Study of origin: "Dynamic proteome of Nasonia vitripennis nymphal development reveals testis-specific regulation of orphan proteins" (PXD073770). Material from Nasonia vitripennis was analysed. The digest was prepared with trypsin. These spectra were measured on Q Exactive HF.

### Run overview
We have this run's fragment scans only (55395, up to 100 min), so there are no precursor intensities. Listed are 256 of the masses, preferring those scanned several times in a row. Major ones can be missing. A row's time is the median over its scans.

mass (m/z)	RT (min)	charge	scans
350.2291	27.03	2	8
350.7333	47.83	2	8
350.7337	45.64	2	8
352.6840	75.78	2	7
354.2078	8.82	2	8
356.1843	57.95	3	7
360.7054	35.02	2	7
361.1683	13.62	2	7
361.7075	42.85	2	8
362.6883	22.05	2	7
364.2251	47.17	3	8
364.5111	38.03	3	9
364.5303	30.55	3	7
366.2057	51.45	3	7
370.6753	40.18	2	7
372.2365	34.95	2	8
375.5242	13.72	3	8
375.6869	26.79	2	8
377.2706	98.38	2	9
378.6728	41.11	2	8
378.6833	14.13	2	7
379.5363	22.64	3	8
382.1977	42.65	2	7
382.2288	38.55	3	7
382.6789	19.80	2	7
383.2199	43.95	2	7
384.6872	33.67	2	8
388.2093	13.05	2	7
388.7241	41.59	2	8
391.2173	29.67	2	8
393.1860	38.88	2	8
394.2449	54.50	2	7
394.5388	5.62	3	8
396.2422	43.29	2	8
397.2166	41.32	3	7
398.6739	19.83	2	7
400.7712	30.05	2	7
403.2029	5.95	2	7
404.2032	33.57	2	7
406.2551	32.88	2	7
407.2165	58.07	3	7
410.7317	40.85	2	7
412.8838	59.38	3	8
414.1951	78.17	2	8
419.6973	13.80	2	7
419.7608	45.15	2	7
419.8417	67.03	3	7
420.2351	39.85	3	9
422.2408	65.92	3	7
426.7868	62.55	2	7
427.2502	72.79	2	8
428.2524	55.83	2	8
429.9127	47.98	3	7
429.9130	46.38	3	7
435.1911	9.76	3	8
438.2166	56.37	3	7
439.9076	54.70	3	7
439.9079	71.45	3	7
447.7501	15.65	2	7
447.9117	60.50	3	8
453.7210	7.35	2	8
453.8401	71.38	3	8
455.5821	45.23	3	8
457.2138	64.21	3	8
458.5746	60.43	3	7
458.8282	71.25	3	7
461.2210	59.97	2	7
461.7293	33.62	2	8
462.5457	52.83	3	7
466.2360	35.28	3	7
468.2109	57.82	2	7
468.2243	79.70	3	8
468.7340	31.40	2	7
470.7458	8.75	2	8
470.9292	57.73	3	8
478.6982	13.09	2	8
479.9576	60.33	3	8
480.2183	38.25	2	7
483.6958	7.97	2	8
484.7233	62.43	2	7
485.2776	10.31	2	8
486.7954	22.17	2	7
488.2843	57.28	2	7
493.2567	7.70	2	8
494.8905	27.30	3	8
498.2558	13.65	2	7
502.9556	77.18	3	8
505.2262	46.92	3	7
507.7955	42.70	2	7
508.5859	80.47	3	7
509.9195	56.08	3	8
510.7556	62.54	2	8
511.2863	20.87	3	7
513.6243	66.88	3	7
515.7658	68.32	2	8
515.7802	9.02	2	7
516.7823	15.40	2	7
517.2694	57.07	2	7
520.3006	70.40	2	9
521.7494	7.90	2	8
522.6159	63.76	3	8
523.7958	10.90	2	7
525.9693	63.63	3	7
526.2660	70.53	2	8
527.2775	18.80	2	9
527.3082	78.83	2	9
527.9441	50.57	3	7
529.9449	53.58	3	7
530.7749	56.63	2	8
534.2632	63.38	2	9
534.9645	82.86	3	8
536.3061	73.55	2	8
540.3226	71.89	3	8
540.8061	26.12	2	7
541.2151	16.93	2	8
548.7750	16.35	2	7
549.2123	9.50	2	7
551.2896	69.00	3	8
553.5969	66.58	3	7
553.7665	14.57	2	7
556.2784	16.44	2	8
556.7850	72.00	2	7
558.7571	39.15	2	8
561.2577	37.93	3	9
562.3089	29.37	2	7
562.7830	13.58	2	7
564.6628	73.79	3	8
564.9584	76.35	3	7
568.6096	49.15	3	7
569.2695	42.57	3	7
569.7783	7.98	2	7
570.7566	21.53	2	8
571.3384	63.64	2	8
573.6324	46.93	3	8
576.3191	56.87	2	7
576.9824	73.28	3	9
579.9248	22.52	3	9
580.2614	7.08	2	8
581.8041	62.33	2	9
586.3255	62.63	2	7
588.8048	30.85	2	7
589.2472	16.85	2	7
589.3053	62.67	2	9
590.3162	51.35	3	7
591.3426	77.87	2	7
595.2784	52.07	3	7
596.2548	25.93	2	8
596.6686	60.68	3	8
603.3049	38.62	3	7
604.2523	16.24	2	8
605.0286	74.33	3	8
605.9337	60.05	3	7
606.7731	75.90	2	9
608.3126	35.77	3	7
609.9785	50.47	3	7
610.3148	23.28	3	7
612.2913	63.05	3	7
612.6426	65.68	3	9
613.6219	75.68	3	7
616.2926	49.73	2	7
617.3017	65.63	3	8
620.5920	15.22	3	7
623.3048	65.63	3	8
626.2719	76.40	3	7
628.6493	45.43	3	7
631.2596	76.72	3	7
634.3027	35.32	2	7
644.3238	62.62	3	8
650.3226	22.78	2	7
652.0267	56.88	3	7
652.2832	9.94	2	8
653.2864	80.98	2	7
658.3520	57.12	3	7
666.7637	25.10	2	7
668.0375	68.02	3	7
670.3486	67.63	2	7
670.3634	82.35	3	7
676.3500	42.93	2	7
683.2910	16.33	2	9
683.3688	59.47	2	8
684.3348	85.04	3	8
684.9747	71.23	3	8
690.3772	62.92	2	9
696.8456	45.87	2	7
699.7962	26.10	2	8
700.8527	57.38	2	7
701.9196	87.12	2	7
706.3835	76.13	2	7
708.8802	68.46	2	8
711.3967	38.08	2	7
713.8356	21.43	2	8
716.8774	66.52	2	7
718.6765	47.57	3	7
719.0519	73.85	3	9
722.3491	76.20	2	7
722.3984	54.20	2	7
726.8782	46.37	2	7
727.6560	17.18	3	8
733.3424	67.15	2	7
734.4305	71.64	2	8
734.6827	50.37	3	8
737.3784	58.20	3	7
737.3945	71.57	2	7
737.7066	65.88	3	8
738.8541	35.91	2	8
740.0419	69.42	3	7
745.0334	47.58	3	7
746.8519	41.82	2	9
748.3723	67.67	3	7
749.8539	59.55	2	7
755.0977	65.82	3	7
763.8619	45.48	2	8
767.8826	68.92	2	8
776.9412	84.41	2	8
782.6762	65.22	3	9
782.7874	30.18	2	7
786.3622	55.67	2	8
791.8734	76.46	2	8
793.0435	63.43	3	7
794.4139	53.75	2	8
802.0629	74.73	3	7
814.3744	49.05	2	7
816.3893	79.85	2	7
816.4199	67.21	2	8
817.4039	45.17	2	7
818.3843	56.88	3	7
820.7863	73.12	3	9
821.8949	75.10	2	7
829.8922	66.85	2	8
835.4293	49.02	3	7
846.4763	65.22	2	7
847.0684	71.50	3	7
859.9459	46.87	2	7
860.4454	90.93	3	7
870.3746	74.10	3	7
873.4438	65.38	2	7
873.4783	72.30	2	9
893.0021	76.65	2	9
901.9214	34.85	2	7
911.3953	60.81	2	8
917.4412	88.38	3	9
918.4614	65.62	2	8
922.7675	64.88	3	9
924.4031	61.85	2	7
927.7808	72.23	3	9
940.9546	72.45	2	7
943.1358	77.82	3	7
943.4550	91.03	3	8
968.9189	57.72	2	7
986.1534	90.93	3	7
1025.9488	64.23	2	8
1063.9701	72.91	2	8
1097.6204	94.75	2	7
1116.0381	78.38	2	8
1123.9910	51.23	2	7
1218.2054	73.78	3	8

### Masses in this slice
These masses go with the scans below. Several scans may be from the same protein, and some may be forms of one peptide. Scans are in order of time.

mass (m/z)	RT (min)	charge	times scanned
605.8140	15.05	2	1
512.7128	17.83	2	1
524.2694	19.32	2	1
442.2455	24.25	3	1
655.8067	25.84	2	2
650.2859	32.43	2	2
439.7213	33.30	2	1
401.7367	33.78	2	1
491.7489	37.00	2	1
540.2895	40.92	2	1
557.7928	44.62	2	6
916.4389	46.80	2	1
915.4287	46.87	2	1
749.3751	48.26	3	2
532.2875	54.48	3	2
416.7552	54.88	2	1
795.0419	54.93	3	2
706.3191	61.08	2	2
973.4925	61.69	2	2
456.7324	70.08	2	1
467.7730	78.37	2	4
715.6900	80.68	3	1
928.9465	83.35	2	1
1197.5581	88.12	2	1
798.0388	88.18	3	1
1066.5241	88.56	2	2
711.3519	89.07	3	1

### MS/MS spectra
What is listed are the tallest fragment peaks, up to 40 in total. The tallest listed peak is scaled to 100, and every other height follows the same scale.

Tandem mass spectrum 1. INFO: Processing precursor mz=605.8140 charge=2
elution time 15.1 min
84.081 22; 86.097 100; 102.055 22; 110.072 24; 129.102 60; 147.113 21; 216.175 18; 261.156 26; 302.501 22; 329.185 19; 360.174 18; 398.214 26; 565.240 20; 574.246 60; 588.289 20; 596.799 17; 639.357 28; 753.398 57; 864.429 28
Assigned peaks:
  84.081 Imm-K-NH3
  86.097 Imm-L/I
  102.055 a1
  110.072 Imm-H
  129.102 y1-H2O
  147.113 y1
  261.156 y2
  398.214 y3
  639.357 y6
  753.398 y7
  864.429 y8-NH3
Sequence: ESLQNGALHNK (confidence 99%)

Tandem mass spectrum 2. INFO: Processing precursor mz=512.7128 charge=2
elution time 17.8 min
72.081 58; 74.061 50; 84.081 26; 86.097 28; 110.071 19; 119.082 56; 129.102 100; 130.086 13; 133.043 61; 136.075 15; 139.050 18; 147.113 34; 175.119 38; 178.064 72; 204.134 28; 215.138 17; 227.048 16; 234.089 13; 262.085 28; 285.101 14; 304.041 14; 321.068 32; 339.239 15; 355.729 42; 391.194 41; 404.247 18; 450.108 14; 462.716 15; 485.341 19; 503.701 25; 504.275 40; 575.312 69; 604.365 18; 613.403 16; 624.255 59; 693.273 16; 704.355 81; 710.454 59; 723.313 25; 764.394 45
Assigned peaks:
  86.097 Imm-L/I
  133.043 a1
  175.119 y1
  321.068 b2
  391.194 y3
  450.108 b3
  503.701 p-H2O++
  504.275 y4
  575.312 y5
  704.355 y6
Sequence: C(cam)C(cam)EALSER (confidence 99%)
Likely co-fragmented peptide: M(ox)HGGGPAVTPGAPLKK (3+, m/z 511.94): y1 147.113, b2 285.101, y4 485.341, y6 613.403, b7 624.255, y7 710.454

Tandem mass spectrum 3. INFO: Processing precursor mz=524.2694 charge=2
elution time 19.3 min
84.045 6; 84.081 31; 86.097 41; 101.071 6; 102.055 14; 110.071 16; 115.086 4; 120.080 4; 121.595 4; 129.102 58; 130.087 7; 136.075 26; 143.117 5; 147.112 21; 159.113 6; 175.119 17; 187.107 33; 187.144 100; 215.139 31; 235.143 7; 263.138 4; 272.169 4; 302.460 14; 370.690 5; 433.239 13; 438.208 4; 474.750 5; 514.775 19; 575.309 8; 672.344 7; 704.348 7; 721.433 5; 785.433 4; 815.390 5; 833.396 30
Assigned peaks:
  84.045 Imm-E-H2O
  84.081 Imm-K-NH3
  86.097 Imm-L/I
  102.055 Imm-E
  129.102 y1-H2O
  130.087 y1-NH3
  147.112 y1
  187.144 a2
  215.139 b2
  433.239 y4
  575.309 y6
  704.348 y7
  815.390 y8-H2O
  833.396 y8
Sequence: TLEEAATNAK (confidence 99%)

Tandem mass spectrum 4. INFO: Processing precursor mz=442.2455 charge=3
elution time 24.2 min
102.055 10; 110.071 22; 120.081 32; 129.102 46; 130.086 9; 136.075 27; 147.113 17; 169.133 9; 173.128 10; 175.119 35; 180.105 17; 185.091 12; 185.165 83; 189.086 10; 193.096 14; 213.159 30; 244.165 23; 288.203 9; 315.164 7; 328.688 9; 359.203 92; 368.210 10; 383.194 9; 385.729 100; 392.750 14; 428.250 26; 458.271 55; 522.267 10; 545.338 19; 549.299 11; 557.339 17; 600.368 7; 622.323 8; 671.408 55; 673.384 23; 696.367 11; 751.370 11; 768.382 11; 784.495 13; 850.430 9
Assigned peaks:
  102.055 Imm-E
  120.081 b2-H2O++
  175.119 y1
  180.105 y3++
  359.203 y3
  383.194 PVAD internal
  458.271 y4
  557.339 y5
  622.323 b6-NH3
  768.382 b7
  850.430 b8-NH3
Sequence: QKPVADEVVPSR (confidence 90%)

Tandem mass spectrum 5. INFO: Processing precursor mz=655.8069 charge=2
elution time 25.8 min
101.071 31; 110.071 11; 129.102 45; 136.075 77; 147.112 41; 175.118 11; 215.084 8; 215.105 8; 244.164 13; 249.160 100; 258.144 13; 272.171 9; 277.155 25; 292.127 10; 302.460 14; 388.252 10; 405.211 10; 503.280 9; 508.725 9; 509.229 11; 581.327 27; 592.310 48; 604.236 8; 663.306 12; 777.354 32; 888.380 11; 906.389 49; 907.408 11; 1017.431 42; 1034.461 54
Assigned peaks:
  101.071 Imm-Q
  129.102 y1-H2O
  136.075 Imm-Y
  147.112 y1
  249.160 a2
  258.144 y2-NH3
  277.155 b2
  292.127 YQ internal
  388.252 y3
  405.211 b3
  503.280 y4
  508.725 y8-H2O++
  509.229 y8-NH3++
  663.306 y5
  777.354 y6
  888.380 y7-H2O
  906.389 y7
  1017.431 y8-NH3
  1034.461 y8
Sequence: LYQENC(cam)DLQK (confidence 99%)

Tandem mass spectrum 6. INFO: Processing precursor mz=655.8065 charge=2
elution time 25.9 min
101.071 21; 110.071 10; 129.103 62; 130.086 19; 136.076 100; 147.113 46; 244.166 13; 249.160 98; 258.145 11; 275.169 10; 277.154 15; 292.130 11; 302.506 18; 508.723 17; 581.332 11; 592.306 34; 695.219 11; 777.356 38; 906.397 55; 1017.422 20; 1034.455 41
Same precursor as scan 5 and at about the same time. Shared peaks include scan 5's b2, y1, y6, y7 and y8.
Assigned peaks:
  101.071 Imm-Q
  129.103 y1-H2O
  130.086 y1-NH3
  136.076 Imm-Y
  147.113 y1
  249.160 a2
  258.145 y2-NH3
  275.169 y2
  277.154 b2
  292.130 YQ internal
  508.723 y8-H2O++
  777.356 y6
  906.397 y7
  1017.422 y8-NH3
  1034.455 y8
Sequence: LYQENC(cam)DLQK (confidence 99%)

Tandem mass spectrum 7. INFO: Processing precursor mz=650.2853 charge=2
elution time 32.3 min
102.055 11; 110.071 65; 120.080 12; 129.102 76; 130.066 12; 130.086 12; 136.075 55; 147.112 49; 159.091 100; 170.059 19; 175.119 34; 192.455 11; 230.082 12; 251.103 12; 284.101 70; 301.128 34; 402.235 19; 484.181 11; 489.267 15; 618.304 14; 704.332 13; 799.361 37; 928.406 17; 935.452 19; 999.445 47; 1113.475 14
Assigned peaks:
  102.055 Imm-E
  129.102 y1-H2O
  130.086 y1-NH3
  136.075 Imm-Y
  147.112 y1
  159.091 Imm-W
  284.101 b2-NH3
  301.128 b2
  402.235 y4
  484.181 b4-NH3
  489.267 y5
  799.361 y7
  928.406 y8
  935.452 y9-CH4SO
  999.445 y9
  1113.475 y10
Sequence: WNAEYM(ox)SPSAK (confidence 99%)

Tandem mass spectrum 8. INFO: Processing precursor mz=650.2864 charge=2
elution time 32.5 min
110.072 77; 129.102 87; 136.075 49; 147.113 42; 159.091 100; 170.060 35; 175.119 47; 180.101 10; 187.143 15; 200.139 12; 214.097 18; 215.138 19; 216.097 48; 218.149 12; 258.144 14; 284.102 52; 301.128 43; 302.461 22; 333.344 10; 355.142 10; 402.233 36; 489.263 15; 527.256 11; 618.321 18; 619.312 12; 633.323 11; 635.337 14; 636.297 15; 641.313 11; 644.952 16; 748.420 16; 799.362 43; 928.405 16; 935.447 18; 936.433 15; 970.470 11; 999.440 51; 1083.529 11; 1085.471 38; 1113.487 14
The same precursor as scan 7 and at about the same time. The peaks in common include that scan's b2, y1, y4, y5, y7, y8, y9 and y10.
Assigned peaks:
  129.102 y1-H2O
  136.075 Imm-Y
  147.113 y1
  159.091 Imm-W
  200.139 y2-H2O
  218.149 y2
  284.102 b2-NH3
  301.128 b2
  355.142 b3-NH3
  402.233 y4
  489.263 y5
  636.297 y6
  799.362 y7
  928.405 y8
  935.447 y9-CH4SO
  999.440 y9
  1113.487 y10
Sequence: WNAEYM(ox)SPSAK (confidence 99%)

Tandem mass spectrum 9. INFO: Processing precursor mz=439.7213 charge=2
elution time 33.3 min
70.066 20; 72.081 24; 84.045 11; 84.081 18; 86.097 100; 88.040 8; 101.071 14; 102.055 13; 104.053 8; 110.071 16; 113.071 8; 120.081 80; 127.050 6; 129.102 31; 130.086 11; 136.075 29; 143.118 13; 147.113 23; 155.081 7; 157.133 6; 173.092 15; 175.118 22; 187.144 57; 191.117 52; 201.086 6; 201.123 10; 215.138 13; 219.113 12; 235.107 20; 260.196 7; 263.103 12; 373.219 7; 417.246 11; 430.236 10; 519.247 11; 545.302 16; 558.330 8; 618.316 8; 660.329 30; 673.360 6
Assigned peaks:
  84.045 Imm-E-H2O
  86.097 Imm-L/I
  88.040 Imm-D
  101.071 Imm-Q
  102.055 Imm-E
  120.081 Imm-F
  175.118 y1
  191.117 a2
  219.113 b2
  235.107 FD-CO internal
  263.103 FD internal
  417.246 y3
  545.302 y4
  660.329 y5
Sequence: AFDQLER (confidence 99%)

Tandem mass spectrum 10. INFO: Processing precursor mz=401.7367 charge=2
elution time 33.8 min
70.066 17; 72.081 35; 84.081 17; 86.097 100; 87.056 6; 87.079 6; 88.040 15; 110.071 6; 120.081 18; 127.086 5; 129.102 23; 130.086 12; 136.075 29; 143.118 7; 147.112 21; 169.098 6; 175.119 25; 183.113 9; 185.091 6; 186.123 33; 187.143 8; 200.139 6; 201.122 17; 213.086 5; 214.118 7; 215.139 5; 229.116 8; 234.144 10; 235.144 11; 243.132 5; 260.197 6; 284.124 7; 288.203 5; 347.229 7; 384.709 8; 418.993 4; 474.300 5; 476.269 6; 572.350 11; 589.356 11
Assigned peaks:
  72.081 Imm-V
  84.081 Imm-K-NH3
  86.097 Imm-L/I
  87.056 a1
  129.102 y1-H2O
  130.086 y1-NH3
  147.112 y1
  183.113 IS-H2O internal
  186.123 a2
  201.122 IS internal
  214.118 b2
  215.139 LE-CO internal
  234.144 y2
  243.132 LE internal
  347.229 y3
  476.269 y4
  589.356 y5
Sequence: NVLEISK (confidence 99%)

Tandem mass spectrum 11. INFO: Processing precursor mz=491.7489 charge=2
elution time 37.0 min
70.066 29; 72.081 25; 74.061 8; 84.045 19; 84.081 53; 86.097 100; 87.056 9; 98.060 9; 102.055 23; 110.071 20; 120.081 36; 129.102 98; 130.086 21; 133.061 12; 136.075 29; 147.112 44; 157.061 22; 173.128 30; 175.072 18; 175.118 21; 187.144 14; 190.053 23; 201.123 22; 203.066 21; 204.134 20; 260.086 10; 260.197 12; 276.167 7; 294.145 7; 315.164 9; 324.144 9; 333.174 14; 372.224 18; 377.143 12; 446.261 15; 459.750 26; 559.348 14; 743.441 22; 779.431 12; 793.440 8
Assigned peaks:
  84.045 Imm-E-H2O
  84.081 Imm-K-NH3
  86.097 Imm-L/I
  102.055 Imm-E
  129.102 y1-H2O
  130.086 y1-NH3
  136.075 Imm-Y
  147.112 y1
  175.072 a2
  203.066 b2
  204.134 y2
  260.086 b3
  315.164 y3-H2O
  333.174 y3
  446.261 y4
  559.348 y5
  779.431 y7
Sequence: SDGYILEGK isolated at M+1 (confidence 90%); or (ac)-M(ox)FKEELK (confidence 5%)
Another sequence also explains some of the peaks.

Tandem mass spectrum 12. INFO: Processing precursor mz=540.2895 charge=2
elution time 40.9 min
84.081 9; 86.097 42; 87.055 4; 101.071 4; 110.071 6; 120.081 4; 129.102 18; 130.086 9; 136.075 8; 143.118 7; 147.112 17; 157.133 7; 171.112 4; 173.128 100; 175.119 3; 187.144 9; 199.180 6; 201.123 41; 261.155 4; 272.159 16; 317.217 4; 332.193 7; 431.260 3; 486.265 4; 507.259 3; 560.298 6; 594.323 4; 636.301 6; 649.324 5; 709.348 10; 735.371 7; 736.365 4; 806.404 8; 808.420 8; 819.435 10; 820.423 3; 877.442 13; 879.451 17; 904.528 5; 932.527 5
Assigned peaks:
  84.081 Imm-K-NH3
  86.097 Imm-L/I
  87.055 Imm-N
  129.102 y1-H2O
  130.086 y1-NH3
  136.075 Imm-Y
  143.118 AV-CO internal
  147.112 y1
  171.112 AV internal
  173.128 a2
  201.123 b2
  261.155 y2
  272.159 b3
  332.193 y3
  431.260 y4
  594.323 y5
  649.324 b6
  709.348 y6
  808.420 y7
  879.451 y8
Sequence: SLAVDYVANK (confidence 99%)

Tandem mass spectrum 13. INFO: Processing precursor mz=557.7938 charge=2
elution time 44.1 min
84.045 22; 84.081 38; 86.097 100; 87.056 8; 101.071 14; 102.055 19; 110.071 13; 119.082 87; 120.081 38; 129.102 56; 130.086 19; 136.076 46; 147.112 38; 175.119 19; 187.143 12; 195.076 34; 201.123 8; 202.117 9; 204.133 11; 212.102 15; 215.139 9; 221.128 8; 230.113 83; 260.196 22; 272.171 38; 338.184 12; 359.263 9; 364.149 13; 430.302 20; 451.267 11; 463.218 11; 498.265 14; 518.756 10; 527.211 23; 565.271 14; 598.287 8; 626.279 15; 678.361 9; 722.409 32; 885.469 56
Assigned peaks:
  84.045 Imm-E-H2O
  84.081 Imm-K-NH3
  86.097 Imm-L/I
  101.071 Imm-Q
  102.055 Imm-E
  129.102 y1-H2O
  130.086 y1-NH3
  136.076 Imm-Y
  147.112 y1
  202.117 a2
  212.102 b2-H2O
  230.113 b2
  260.196 y2
  359.263 y3
  364.149 YEA internal
  430.302 y4
  463.218 YEAV internal
  498.265 y8-H2O++
  527.211 YYEA internal
  722.409 y6
  885.469 y7
Sequence: TQYYEAVIK (confidence 99%)

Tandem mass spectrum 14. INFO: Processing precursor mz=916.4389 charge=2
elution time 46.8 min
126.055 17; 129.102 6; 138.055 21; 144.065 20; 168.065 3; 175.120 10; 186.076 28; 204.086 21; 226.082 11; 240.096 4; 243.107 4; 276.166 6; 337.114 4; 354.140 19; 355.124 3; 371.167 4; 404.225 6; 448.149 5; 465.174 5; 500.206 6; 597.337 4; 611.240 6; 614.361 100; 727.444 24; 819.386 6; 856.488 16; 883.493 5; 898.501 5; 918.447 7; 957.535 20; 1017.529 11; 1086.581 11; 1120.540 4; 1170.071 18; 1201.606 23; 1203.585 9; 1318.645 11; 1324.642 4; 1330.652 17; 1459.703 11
Assigned peaks:
  175.120 y1
  226.082 b2-H2O
  243.107 NQ internal
  276.166 y2
  354.140 b3-H2O
  355.124 b3-NH3
  371.167 NQQ internal
  404.225 y3
  500.206 b4
  597.337 y5-NH3
  611.240 b5-H2O
  614.361 y5
  727.444 y6
  856.488 y7
  957.535 y8
  1086.581 y9
  1201.606 y10
  1330.652 y11
Sequence: ENQQEDETELPLQTR isolated at M+2 (confidence 99%)

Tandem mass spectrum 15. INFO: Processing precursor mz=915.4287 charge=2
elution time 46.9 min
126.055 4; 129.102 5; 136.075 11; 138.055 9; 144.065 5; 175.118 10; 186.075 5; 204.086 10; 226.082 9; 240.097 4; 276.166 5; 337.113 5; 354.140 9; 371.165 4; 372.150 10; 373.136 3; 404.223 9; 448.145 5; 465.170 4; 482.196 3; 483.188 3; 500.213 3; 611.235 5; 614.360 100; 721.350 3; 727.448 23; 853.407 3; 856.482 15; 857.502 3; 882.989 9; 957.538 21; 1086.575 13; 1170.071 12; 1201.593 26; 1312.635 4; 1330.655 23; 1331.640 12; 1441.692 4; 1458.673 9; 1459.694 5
Assigned peaks:
  175.118 y1
  226.082 b2-H2O
  276.166 y2
  354.140 b3-H2O
  371.165 NQQ internal
  372.150 b3
  373.136 QED internal
  404.223 y3
  482.196 b4-H2O
  483.188 b4-NH3
  500.213 b4
  611.235 b5-H2O
  614.360 y5
  721.350 y12-NH3++
  727.448 y6
  856.482 y7
  957.538 y8
  1086.575 y9
  1201.593 y10
  1312.635 y11-H2O
  1330.655 y11
  1441.692 y12-NH3
Sequence: ENQQEDETELPLQTR (confidence 99%)

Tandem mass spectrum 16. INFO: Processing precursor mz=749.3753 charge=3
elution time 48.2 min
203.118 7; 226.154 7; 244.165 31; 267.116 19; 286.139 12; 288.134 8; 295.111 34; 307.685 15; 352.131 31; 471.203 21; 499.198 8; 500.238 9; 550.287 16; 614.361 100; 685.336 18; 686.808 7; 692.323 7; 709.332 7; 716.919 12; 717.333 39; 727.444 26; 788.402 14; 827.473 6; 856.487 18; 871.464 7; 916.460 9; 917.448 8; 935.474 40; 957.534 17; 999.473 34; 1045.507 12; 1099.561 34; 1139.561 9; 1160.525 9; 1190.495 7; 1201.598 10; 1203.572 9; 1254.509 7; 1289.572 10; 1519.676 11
Against scan 15, this peptide measures about 416.26 Da heavier. The peaks in common include that scan's y5, y6, y7, y8 and y10. Shifted by that mass: that scan's b3 to 788.402 (b6 here), b4 to 916.460 (b7 here).
Assigned peaks:
  307.685 y5++
  614.361 y5
  686.808 b11-H2O++
  727.444 y6
  788.402 b6
  856.487 y7
  916.460 b7
  957.534 y8
  1045.507 b8
  1160.525 b9
  1201.598 y10
  1289.572 b10
Sequence: IFRENQQEDETELPLQTR (confidence 90%)

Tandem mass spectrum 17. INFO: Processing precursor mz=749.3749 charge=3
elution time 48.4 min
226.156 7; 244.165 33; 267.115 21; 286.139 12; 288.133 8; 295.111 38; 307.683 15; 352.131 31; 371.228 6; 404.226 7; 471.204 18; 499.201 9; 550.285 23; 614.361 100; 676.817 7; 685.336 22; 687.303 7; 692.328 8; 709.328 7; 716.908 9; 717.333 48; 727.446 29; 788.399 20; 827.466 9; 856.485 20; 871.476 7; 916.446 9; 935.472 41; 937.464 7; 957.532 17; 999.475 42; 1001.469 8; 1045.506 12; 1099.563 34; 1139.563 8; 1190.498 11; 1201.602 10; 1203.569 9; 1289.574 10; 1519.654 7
The same precursor as scan 16 and at about the same time. The peaks in common include that scan's b8, b10, y5, y5++, y6, y7, y8 and y10.
Assigned peaks:
  307.683 y5++
  404.226 y3
  614.361 y5
  687.303 b11-NH3++
  727.446 y6
  788.399 b6
  856.485 y7
  916.446 b7
  957.532 y8
  1045.506 b8
  1201.602 y10
  1289.574 b10
  1519.654 b12
Sequence: IFRENQQEDETELPLQTR (confidence 90%)

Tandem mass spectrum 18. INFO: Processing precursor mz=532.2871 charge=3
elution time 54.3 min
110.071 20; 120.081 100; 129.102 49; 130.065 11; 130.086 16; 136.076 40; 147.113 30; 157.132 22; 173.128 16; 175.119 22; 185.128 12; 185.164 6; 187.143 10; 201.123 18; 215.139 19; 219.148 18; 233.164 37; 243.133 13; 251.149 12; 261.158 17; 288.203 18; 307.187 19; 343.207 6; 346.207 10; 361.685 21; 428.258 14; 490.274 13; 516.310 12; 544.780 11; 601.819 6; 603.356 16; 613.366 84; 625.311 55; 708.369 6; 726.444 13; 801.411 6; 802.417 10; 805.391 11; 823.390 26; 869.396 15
Assigned peaks:
  110.071 Imm-H
  129.102 y1-H2O
  130.086 y1-NH3
  147.113 y1
  201.123 y2-NH3
  251.149 b2
  307.187 y7++
  346.207 y4
  361.685 b6++
  516.310 y6
  613.366 y7
  625.311 b5
  726.444 y8
  869.396 b7
Sequence: IHLM(ox)NPM(ox)IPGLAGAK (confidence 99%)

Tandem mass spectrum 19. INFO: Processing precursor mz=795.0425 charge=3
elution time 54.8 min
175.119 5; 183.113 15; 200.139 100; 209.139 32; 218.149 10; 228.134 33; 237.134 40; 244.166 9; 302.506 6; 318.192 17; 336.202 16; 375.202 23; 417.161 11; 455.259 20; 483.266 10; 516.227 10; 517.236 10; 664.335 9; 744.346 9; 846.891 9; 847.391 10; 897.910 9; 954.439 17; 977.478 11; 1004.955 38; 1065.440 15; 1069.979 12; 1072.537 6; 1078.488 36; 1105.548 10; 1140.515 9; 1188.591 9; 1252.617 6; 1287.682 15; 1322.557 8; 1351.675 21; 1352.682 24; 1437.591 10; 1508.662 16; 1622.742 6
Assigned peaks:
  200.139 a2
  218.149 y2
  228.134 b2
  375.202 b3
  846.891 y15++
  847.391 y15++ isotope
  954.439 y17++
  1004.955 y18++
  1065.440 y9
  1069.979 y19-NH3++
  1078.488 y19++
  1437.591 y12
  1508.662 y13
Sequence: NLFTNTALADEKSDEC(cam)ENIAK (confidence 90%)
Likely co-fragmented peptide: HVVFGAVVDGM(ox)DVVK (2+, m/z 794.41): b2 237.134, b3 336.202, b4 483.266, y6 664.335, y11 1105.548, y12 1252.617

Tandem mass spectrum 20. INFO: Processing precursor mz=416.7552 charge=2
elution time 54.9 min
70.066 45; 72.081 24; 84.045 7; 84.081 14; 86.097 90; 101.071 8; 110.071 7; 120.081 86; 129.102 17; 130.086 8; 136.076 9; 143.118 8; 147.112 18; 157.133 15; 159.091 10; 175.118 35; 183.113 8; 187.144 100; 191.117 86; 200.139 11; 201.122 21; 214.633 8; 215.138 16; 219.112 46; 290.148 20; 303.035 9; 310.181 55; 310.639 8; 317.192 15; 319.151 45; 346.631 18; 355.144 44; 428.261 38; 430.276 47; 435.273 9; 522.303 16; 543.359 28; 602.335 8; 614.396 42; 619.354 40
Assigned peaks:
  86.097 Imm-L/I
  120.081 Imm-F
  175.118 y1
  191.117 a2
  219.112 b2
  290.148 b3
  317.192 y3
  430.276 y4
  543.359 y5
  614.396 y6
Sequence: AFAILAAR (confidence 99%)

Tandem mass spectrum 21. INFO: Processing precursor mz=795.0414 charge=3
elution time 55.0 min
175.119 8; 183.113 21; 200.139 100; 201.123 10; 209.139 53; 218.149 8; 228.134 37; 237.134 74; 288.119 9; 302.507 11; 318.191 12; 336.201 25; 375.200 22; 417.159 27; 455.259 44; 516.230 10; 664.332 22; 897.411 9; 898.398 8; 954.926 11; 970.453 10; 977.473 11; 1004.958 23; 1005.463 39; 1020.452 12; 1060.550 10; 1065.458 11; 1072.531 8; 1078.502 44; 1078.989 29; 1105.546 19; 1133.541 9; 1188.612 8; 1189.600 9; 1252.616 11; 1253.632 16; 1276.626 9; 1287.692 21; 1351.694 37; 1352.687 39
Same precursor as scan 19 and at about the same time. Shared peaks include that scan's b2, b3, y2, y9, y18++ and y19++.
Assigned peaks:
  200.139 a2
  201.123 y2-NH3
  218.149 y2
  228.134 b2
  375.200 b3
  897.411 y16++
  1004.958 y18++
  1005.463 y18++ isotope
  1065.458 y9
  1078.502 y19++
Sequence: NLFTNTALADEKSDEC(cam)ENIAK (confidence 90%)
Likely co-fragmented peptide: HVVFGAVVDGM(ox)DVVK (2+, m/z 794.42): b2 237.134, b3 336.201, y6 664.332, y12 1252.616, y13 1351.694

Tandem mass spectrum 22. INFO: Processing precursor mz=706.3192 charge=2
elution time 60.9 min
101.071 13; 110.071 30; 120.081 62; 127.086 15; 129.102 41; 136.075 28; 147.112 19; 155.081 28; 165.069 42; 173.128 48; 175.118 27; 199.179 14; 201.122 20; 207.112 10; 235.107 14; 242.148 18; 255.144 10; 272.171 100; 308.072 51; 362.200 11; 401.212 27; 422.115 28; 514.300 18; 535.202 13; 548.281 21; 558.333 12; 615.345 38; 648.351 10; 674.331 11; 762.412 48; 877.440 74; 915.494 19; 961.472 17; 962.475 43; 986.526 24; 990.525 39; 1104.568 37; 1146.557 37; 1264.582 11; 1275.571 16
Assigned peaks:
  120.081 Imm-F
  175.118 y1
  255.144 y2-NH3
  272.171 y2
  308.072 b2
  401.212 y3
  422.115 b3
  514.300 y4
  535.202 b4
  615.345 y5
  762.412 y6
  877.440 y7
  990.525 y8
  1104.568 y9
  1264.582 y10
Sequence: M(ox)C(cam)NLDFTIEPR (confidence 99%)

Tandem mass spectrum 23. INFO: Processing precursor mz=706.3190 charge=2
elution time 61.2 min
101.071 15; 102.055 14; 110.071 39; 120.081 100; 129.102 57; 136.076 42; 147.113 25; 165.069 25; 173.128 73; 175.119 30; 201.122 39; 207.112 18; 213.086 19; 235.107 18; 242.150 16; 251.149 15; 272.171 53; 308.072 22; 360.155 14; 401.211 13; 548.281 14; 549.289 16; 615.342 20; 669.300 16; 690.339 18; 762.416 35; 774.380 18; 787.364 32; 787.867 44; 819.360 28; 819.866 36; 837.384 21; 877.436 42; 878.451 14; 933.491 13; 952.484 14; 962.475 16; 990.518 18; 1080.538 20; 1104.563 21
Same precursor as scan 22 and at about the same time. Shared peaks include that scan's y1, y2, y3, y5, y6, y7, y8 and y9.
Assigned peaks:
  102.055 Imm-E
  120.081 Imm-F
  175.119 y1
  272.171 y2
  308.072 b2
  401.211 y3
  615.342 y5
  762.416 y6
  877.436 y7
  990.518 y8
  1104.563 y9
Sequence: M(ox)C(cam)NLDFTIEPR (confidence 99%)

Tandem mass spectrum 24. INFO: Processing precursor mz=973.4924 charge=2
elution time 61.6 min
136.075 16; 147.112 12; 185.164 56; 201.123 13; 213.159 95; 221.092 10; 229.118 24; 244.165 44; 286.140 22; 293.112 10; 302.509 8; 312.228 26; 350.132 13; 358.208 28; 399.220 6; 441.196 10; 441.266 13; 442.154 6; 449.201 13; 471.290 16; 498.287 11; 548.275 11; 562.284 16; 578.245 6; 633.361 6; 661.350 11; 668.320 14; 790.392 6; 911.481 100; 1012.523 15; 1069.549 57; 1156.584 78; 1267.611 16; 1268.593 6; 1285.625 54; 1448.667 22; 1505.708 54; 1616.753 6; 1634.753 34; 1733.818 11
Assigned peaks:
  136.075 Imm-Y
  147.112 y1
  185.164 a2
  201.123 VE-CO internal
  213.159 b2
  221.092 GY internal
  229.118 VE internal
  244.165 y2
  286.140 VEG internal
  293.112 YE internal
  312.228 b3
  350.132 EGY internal
  358.208 y3
  399.220 IVEG internal
  441.196 PDEV internal
  441.266 b4
  449.201 VEGY internal
  471.290 y4
  498.287 b5
  633.361 a6
  661.350 b6
  668.320 PDEVLN internal
  790.392 b7
  911.481 y8
  1012.523 y9
  1069.549 y10
  1156.584 y11
  1267.611 y12-H2O
  1268.593 y12-NH3
  1285.625 y12
  1448.667 y13
  1505.708 y14
  1616.753 y15-H2O
  1634.753 y15
  1733.818 y16
Sequence: VIVEGYESGTPDEVLNPK (confidence 99%)

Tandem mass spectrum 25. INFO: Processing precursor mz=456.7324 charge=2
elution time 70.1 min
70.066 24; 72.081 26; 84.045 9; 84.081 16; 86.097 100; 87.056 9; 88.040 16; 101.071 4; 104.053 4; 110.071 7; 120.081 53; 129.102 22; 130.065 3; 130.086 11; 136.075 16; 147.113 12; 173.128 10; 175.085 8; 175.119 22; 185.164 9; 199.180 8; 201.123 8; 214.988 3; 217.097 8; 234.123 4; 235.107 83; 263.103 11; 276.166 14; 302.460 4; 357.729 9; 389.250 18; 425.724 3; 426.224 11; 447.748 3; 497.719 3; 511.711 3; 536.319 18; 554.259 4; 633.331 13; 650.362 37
Assigned peaks:
  86.097 Imm-L/I
  87.056 Imm-N
  88.040 a1
  120.081 Imm-F
  175.119 y1
  235.107 a2
  263.103 b2
  276.166 y2
  389.250 y3
  536.319 y4
  633.331 y5-NH3
  650.362 y5
Sequence: DFNFLTR (confidence 99%)

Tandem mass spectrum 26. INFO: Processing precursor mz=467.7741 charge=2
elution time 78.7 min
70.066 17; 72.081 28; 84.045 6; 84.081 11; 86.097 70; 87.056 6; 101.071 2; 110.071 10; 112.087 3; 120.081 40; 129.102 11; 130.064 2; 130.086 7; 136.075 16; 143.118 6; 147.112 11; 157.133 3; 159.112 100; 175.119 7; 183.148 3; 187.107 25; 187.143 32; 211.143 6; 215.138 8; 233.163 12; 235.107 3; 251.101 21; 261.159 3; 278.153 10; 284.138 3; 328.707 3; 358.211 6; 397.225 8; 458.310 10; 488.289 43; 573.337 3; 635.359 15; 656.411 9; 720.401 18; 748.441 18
Assigned peaks:
  70.066 Imm-P
  72.081 Imm-V
  84.081 Imm-K-NH3
  86.097 Imm-L/I
  120.081 Imm-F
  129.102 y1-H2O
  130.086 y1-NH3
  147.112 y1
  159.112 a2
  183.148 PL-CO internal
  187.107 b2
  211.143 PL internal
  233.163 LF-CO internal
  261.159 LF internal
  278.153 y2
  358.211 LFP internal
  488.289 y4
  635.359 y5
  748.441 y6
Sequence: SVLFPLMK (confidence 99%)

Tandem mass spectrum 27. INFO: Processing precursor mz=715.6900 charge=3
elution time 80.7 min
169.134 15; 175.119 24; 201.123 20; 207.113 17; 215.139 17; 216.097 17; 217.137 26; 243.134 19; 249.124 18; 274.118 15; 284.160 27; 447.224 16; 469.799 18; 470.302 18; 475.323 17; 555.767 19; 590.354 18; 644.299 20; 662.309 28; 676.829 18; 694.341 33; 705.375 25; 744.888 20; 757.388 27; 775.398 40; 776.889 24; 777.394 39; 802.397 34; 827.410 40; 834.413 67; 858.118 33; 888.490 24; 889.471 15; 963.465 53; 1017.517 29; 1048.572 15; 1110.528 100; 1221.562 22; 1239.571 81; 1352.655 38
Assigned peaks:
  201.123 SL internal
  215.139 LE-CO internal
  216.097 b2
  243.134 LE internal
  475.323 y4
  555.767 y9++
  590.354 y5
  662.309 b6-H2O
  676.829 y11++
  705.375 y6
  775.398 b7-H2O
  776.889 y13++
  777.394 y13++ isotope
  827.410 y14++
  834.413 y7
  889.471 b8-NH3
  963.465 y8
  1017.517 b9-H2O
  1110.528 y9
  1221.562 y10-H2O
  1239.571 y10
  1352.655 y11
Sequence: QSLYTSLLEFEEDDSLKK (confidence 99%)

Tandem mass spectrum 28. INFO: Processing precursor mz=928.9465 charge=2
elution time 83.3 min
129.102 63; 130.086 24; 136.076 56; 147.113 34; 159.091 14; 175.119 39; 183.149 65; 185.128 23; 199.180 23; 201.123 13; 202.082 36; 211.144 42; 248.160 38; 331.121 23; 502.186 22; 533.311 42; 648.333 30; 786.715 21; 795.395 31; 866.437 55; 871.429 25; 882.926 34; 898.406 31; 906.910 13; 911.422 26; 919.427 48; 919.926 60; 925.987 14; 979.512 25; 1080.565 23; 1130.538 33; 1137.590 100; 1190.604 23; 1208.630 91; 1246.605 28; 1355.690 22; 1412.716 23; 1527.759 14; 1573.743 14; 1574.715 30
Assigned peaks:
  129.102 y1-H2O
  130.086 y1-NH3
  147.113 y1
  159.091 Imm-W
  185.128 LA internal
  201.123 VT internal
  202.082 b2
  248.160 y2
  331.121 b3
  502.186 b5
  533.311 y4
  648.333 y5
  795.395 y6
  866.437 y7
  919.926 p-H2O++
  979.512 y8
  1080.565 y9
  1137.590 y10
  1190.604 y11-H2O
  1208.630 y11
  1355.690 y12
  1412.716 y13
Sequence: SNENGFAGTLAFDWVTK (confidence 99%)

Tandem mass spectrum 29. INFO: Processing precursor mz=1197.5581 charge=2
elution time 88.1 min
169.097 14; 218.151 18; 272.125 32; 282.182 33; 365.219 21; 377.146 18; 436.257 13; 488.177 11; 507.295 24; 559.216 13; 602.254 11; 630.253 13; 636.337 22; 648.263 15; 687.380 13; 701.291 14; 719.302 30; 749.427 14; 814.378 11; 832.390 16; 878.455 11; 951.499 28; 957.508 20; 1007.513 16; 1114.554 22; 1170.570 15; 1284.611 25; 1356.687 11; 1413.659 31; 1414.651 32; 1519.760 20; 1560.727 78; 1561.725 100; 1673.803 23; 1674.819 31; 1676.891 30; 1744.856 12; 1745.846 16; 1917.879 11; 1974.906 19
Assigned peaks:
  218.151 y2
  272.125 b3
  365.219 y3
  377.146 FGGD internal
  436.257 y4
  507.295 y5
  630.253 b7-H2O
  636.337 y6
  648.263 b7
  701.291 b8-H2O
  719.302 b8
  749.427 y7
  814.378 b9-H2O
  832.390 b9
  1007.513 y9
  1170.570 y10
  1284.611 y11
  1413.659 y12
  1414.651 y12 isotope
  1560.727 y13
  1561.725 y13 isotope
  1673.803 y14
  1674.819 y14 isotope
  1744.856 y15
  1745.846 y15 isotope
Sequence: AAEFGGDAIFENYEELEAAFAK isolated at M+2 (confidence 99%)

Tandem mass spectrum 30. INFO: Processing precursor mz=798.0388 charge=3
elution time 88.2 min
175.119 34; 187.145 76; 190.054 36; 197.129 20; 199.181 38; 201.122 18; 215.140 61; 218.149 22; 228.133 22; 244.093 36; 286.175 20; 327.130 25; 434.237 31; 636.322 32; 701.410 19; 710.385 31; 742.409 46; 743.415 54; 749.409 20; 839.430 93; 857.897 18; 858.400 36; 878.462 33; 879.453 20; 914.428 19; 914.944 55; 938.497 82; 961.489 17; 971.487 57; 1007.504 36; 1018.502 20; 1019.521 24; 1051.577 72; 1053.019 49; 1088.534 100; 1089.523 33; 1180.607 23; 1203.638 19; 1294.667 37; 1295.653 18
Assigned peaks:
  201.122 y2-NH3
  218.149 y2
  749.409 y7
  878.462 y8
  1007.504 y9
Sequence: AAEFGGDAIFENYEELEAAFAK (confidence 60%)

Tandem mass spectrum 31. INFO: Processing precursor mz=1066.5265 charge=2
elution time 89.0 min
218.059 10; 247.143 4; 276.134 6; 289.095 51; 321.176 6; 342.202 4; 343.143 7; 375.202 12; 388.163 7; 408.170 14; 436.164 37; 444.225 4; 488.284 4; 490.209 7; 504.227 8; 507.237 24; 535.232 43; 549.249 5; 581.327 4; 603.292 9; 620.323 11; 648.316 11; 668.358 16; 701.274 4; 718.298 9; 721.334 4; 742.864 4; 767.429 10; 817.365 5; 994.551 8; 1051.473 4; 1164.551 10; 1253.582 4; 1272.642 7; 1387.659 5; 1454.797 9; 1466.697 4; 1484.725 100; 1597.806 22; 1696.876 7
Assigned peaks:
  218.059 b2
  247.143 FV internal
  276.134 GAF internal
  289.095 b3
  321.176 y3
  375.202 GAFV internal
  408.170 a4
  436.164 b4
  507.237 a5
  535.232 b5
  581.327 y5
  620.323 a6
  648.316 b6
  668.358 y6
  718.298 PDYDNI internal
  742.864 y13++
  767.429 y7
  994.551 y9
  1272.642 y11
  1387.659 y12
  1484.725 y13
  1597.806 y14
  1696.876 y15
Sequence: C(cam)GAFVIPDYDNIVSFISSK (confidence 99%)

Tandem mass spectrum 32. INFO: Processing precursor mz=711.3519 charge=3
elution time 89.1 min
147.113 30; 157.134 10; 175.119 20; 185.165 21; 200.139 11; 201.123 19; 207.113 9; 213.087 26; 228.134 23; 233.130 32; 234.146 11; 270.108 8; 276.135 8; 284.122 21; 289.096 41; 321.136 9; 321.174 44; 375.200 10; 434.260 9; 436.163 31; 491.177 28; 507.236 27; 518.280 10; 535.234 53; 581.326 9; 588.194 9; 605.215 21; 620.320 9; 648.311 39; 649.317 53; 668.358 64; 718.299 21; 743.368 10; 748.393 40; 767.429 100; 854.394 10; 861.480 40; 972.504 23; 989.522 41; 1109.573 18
Same neutral mass as scan 31, in a different charge state and at about the same time. Recurring here: that scan's b3, b4, b5, b6, y3, y5, y6 and y7.
Assigned peaks:
  147.113 y1
  200.139 NI-CO internal
  201.123 IS internal
  213.087 PD internal
  228.134 NI internal
  234.146 y2
  276.135 GAF internal
  289.096 b3
  321.174 y3
  375.200 GAFV internal
  434.260 y4
  436.163 b4
  491.177 PDYD internal
  507.236 a5
  535.234 b5
  581.326 y5
  605.215 PDYDN internal
  620.320 a6
  648.311 b6
  668.358 y6
  718.299 PDYDNI internal
  767.429 y7
  1109.573 y10
Sequence: C(cam)GAFVIPDYDNIVSFISSK (confidence 99%)

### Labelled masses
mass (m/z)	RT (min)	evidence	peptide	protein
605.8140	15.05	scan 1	ESLQNGALHNK	3-dehydrosphinganine reductase (A0A7M7Q502)
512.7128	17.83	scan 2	C(cam)C(cam)EALSER	Metaxin-2 (A0A7M7PZS6)
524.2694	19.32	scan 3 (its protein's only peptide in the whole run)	TLEEAATNAK	Dynamin-type G domain-containing protein (A0A7M7QSP6) (rests on one peptide)
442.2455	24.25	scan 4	QKPVADEVVPSR	Tyrosine--tRNA ligase (A0A7M7QIR2)
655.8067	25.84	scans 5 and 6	LYQENC(cam)DLQK	Uncharacterized protein (A0A7M7GF14)
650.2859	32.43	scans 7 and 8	WNAEYM(ox)SPSAK	Metaxin-2 (A0A7M7PZS6)
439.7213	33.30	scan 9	AFDQLER	3-dehydrosphinganine reductase (A0A7M7Q502)
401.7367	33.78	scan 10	NVLEISK	Uncharacterized protein (A0A7M7GF14)
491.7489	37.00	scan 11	SDGYILEGK isolated at M+1	40S ribosomal protein S8 (A0A7M7G4N5)
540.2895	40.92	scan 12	SLAVDYVANK	Vitellogenin receptor (A0A7M7IWQ8)
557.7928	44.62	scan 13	TQYYEAVIK	Tyrosine--tRNA ligase (A0A7M7QIR2)
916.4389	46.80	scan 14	ENQQEDETELPLQTR isolated at M+2	Metaxin-2 (A0A7M7PZS6)
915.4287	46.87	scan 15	ENQQEDETELPLQTR	Metaxin-2 (A0A7M7PZS6)
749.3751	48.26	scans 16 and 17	IFRENQQEDETELPLQTR	Metaxin-2 (A0A7M7PZS6)
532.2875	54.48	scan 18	IHLM(ox)NPM(ox)IPGLAGAK	Tyrosine--tRNA ligase (A0A7M7QIR2)
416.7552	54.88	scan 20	AFAILAAR	3-dehydrosphinganine reductase (A0A7M7Q502)
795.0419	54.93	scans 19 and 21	NLFTNTALADEKSDEC(cam)ENIAK	Uncharacterized protein (A0A7M7GF14)
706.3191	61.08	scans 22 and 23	M(ox)C(cam)NLDFTIEPR	Metaxin-2 (A0A7M7PZS6)
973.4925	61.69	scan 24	VIVEGYESGTPDEVLNPK	Tyrosine--tRNA ligase (A0A7M7QIR2)
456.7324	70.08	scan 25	DFNFLTR	Uncharacterized protein (A0A7M7GF14)
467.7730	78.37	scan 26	SVLFPLMK	Tyrosine--tRNA ligase (A0A7M7QIR2)
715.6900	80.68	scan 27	QSLYTSLLEFEEDDSLKK	Metaxin-2 (A0A7M7PZS6)
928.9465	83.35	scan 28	SNENGFAGTLAFDWVTK	Vitellogenin receptor (A0A7M7IWQ8)
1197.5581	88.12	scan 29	AAEFGGDAIFENYEELEAAFAK isolated at M+2	Tyrosine--tRNA ligase (A0A7M7QIR2)
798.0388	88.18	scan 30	AAEFGGDAIFENYEELEAAFAK (uncertain)	Tyrosine--tRNA ligase (A0A7M7QIR2), if the peptide is right
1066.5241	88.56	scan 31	C(cam)GAFVIPDYDNIVSFISSK	Metaxin-2 (A0A7M7PZS6)
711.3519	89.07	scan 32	C(cam)GAFVIPDYDNIVSFISSK	Metaxin-2 (A0A7M7PZS6)

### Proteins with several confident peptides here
- Scans 1, 9 and 20: 3 peptides of 3-dehydrosphinganine reductase (A0A7M7Q502). These scans cover residues 51-61, 75-82 and 133-139 of its 358 residues.
- Scans 2, 7, 8, 14, 15, 16, 17, 22, 23, 27, 31 and 32: 7 peptides of Metaxin-2 (A0A7M7PZS6). These scans cover residues 8-25, 28-45, 98-119, 125-143 and 237-244 of its 347 residues.
- Scans 4, 13, 18, 24, 26 and 29: 6 peptides of Tyrosine--tRNA ligase (A0A7M7QIR2). These scans cover residues 151-159, 265-279, 323-330, 340-361, 408-419 and 520-537 of its 582 residues. Scan 30 may belong here too.
- Scans 5, 6, 10, 19, 21 and 25: 4 peptides of Uncharacterized protein (100679117, A0A7M7GF14). These scans cover residues 95-104, 318-331 and 436-456 of its 619 residues.
- Scans 12 and 28: 2 peptides of Vitellogenin receptor (A0A7M7IWQ8). These scans cover residues 158-167 and 528-544 of its 797 residues.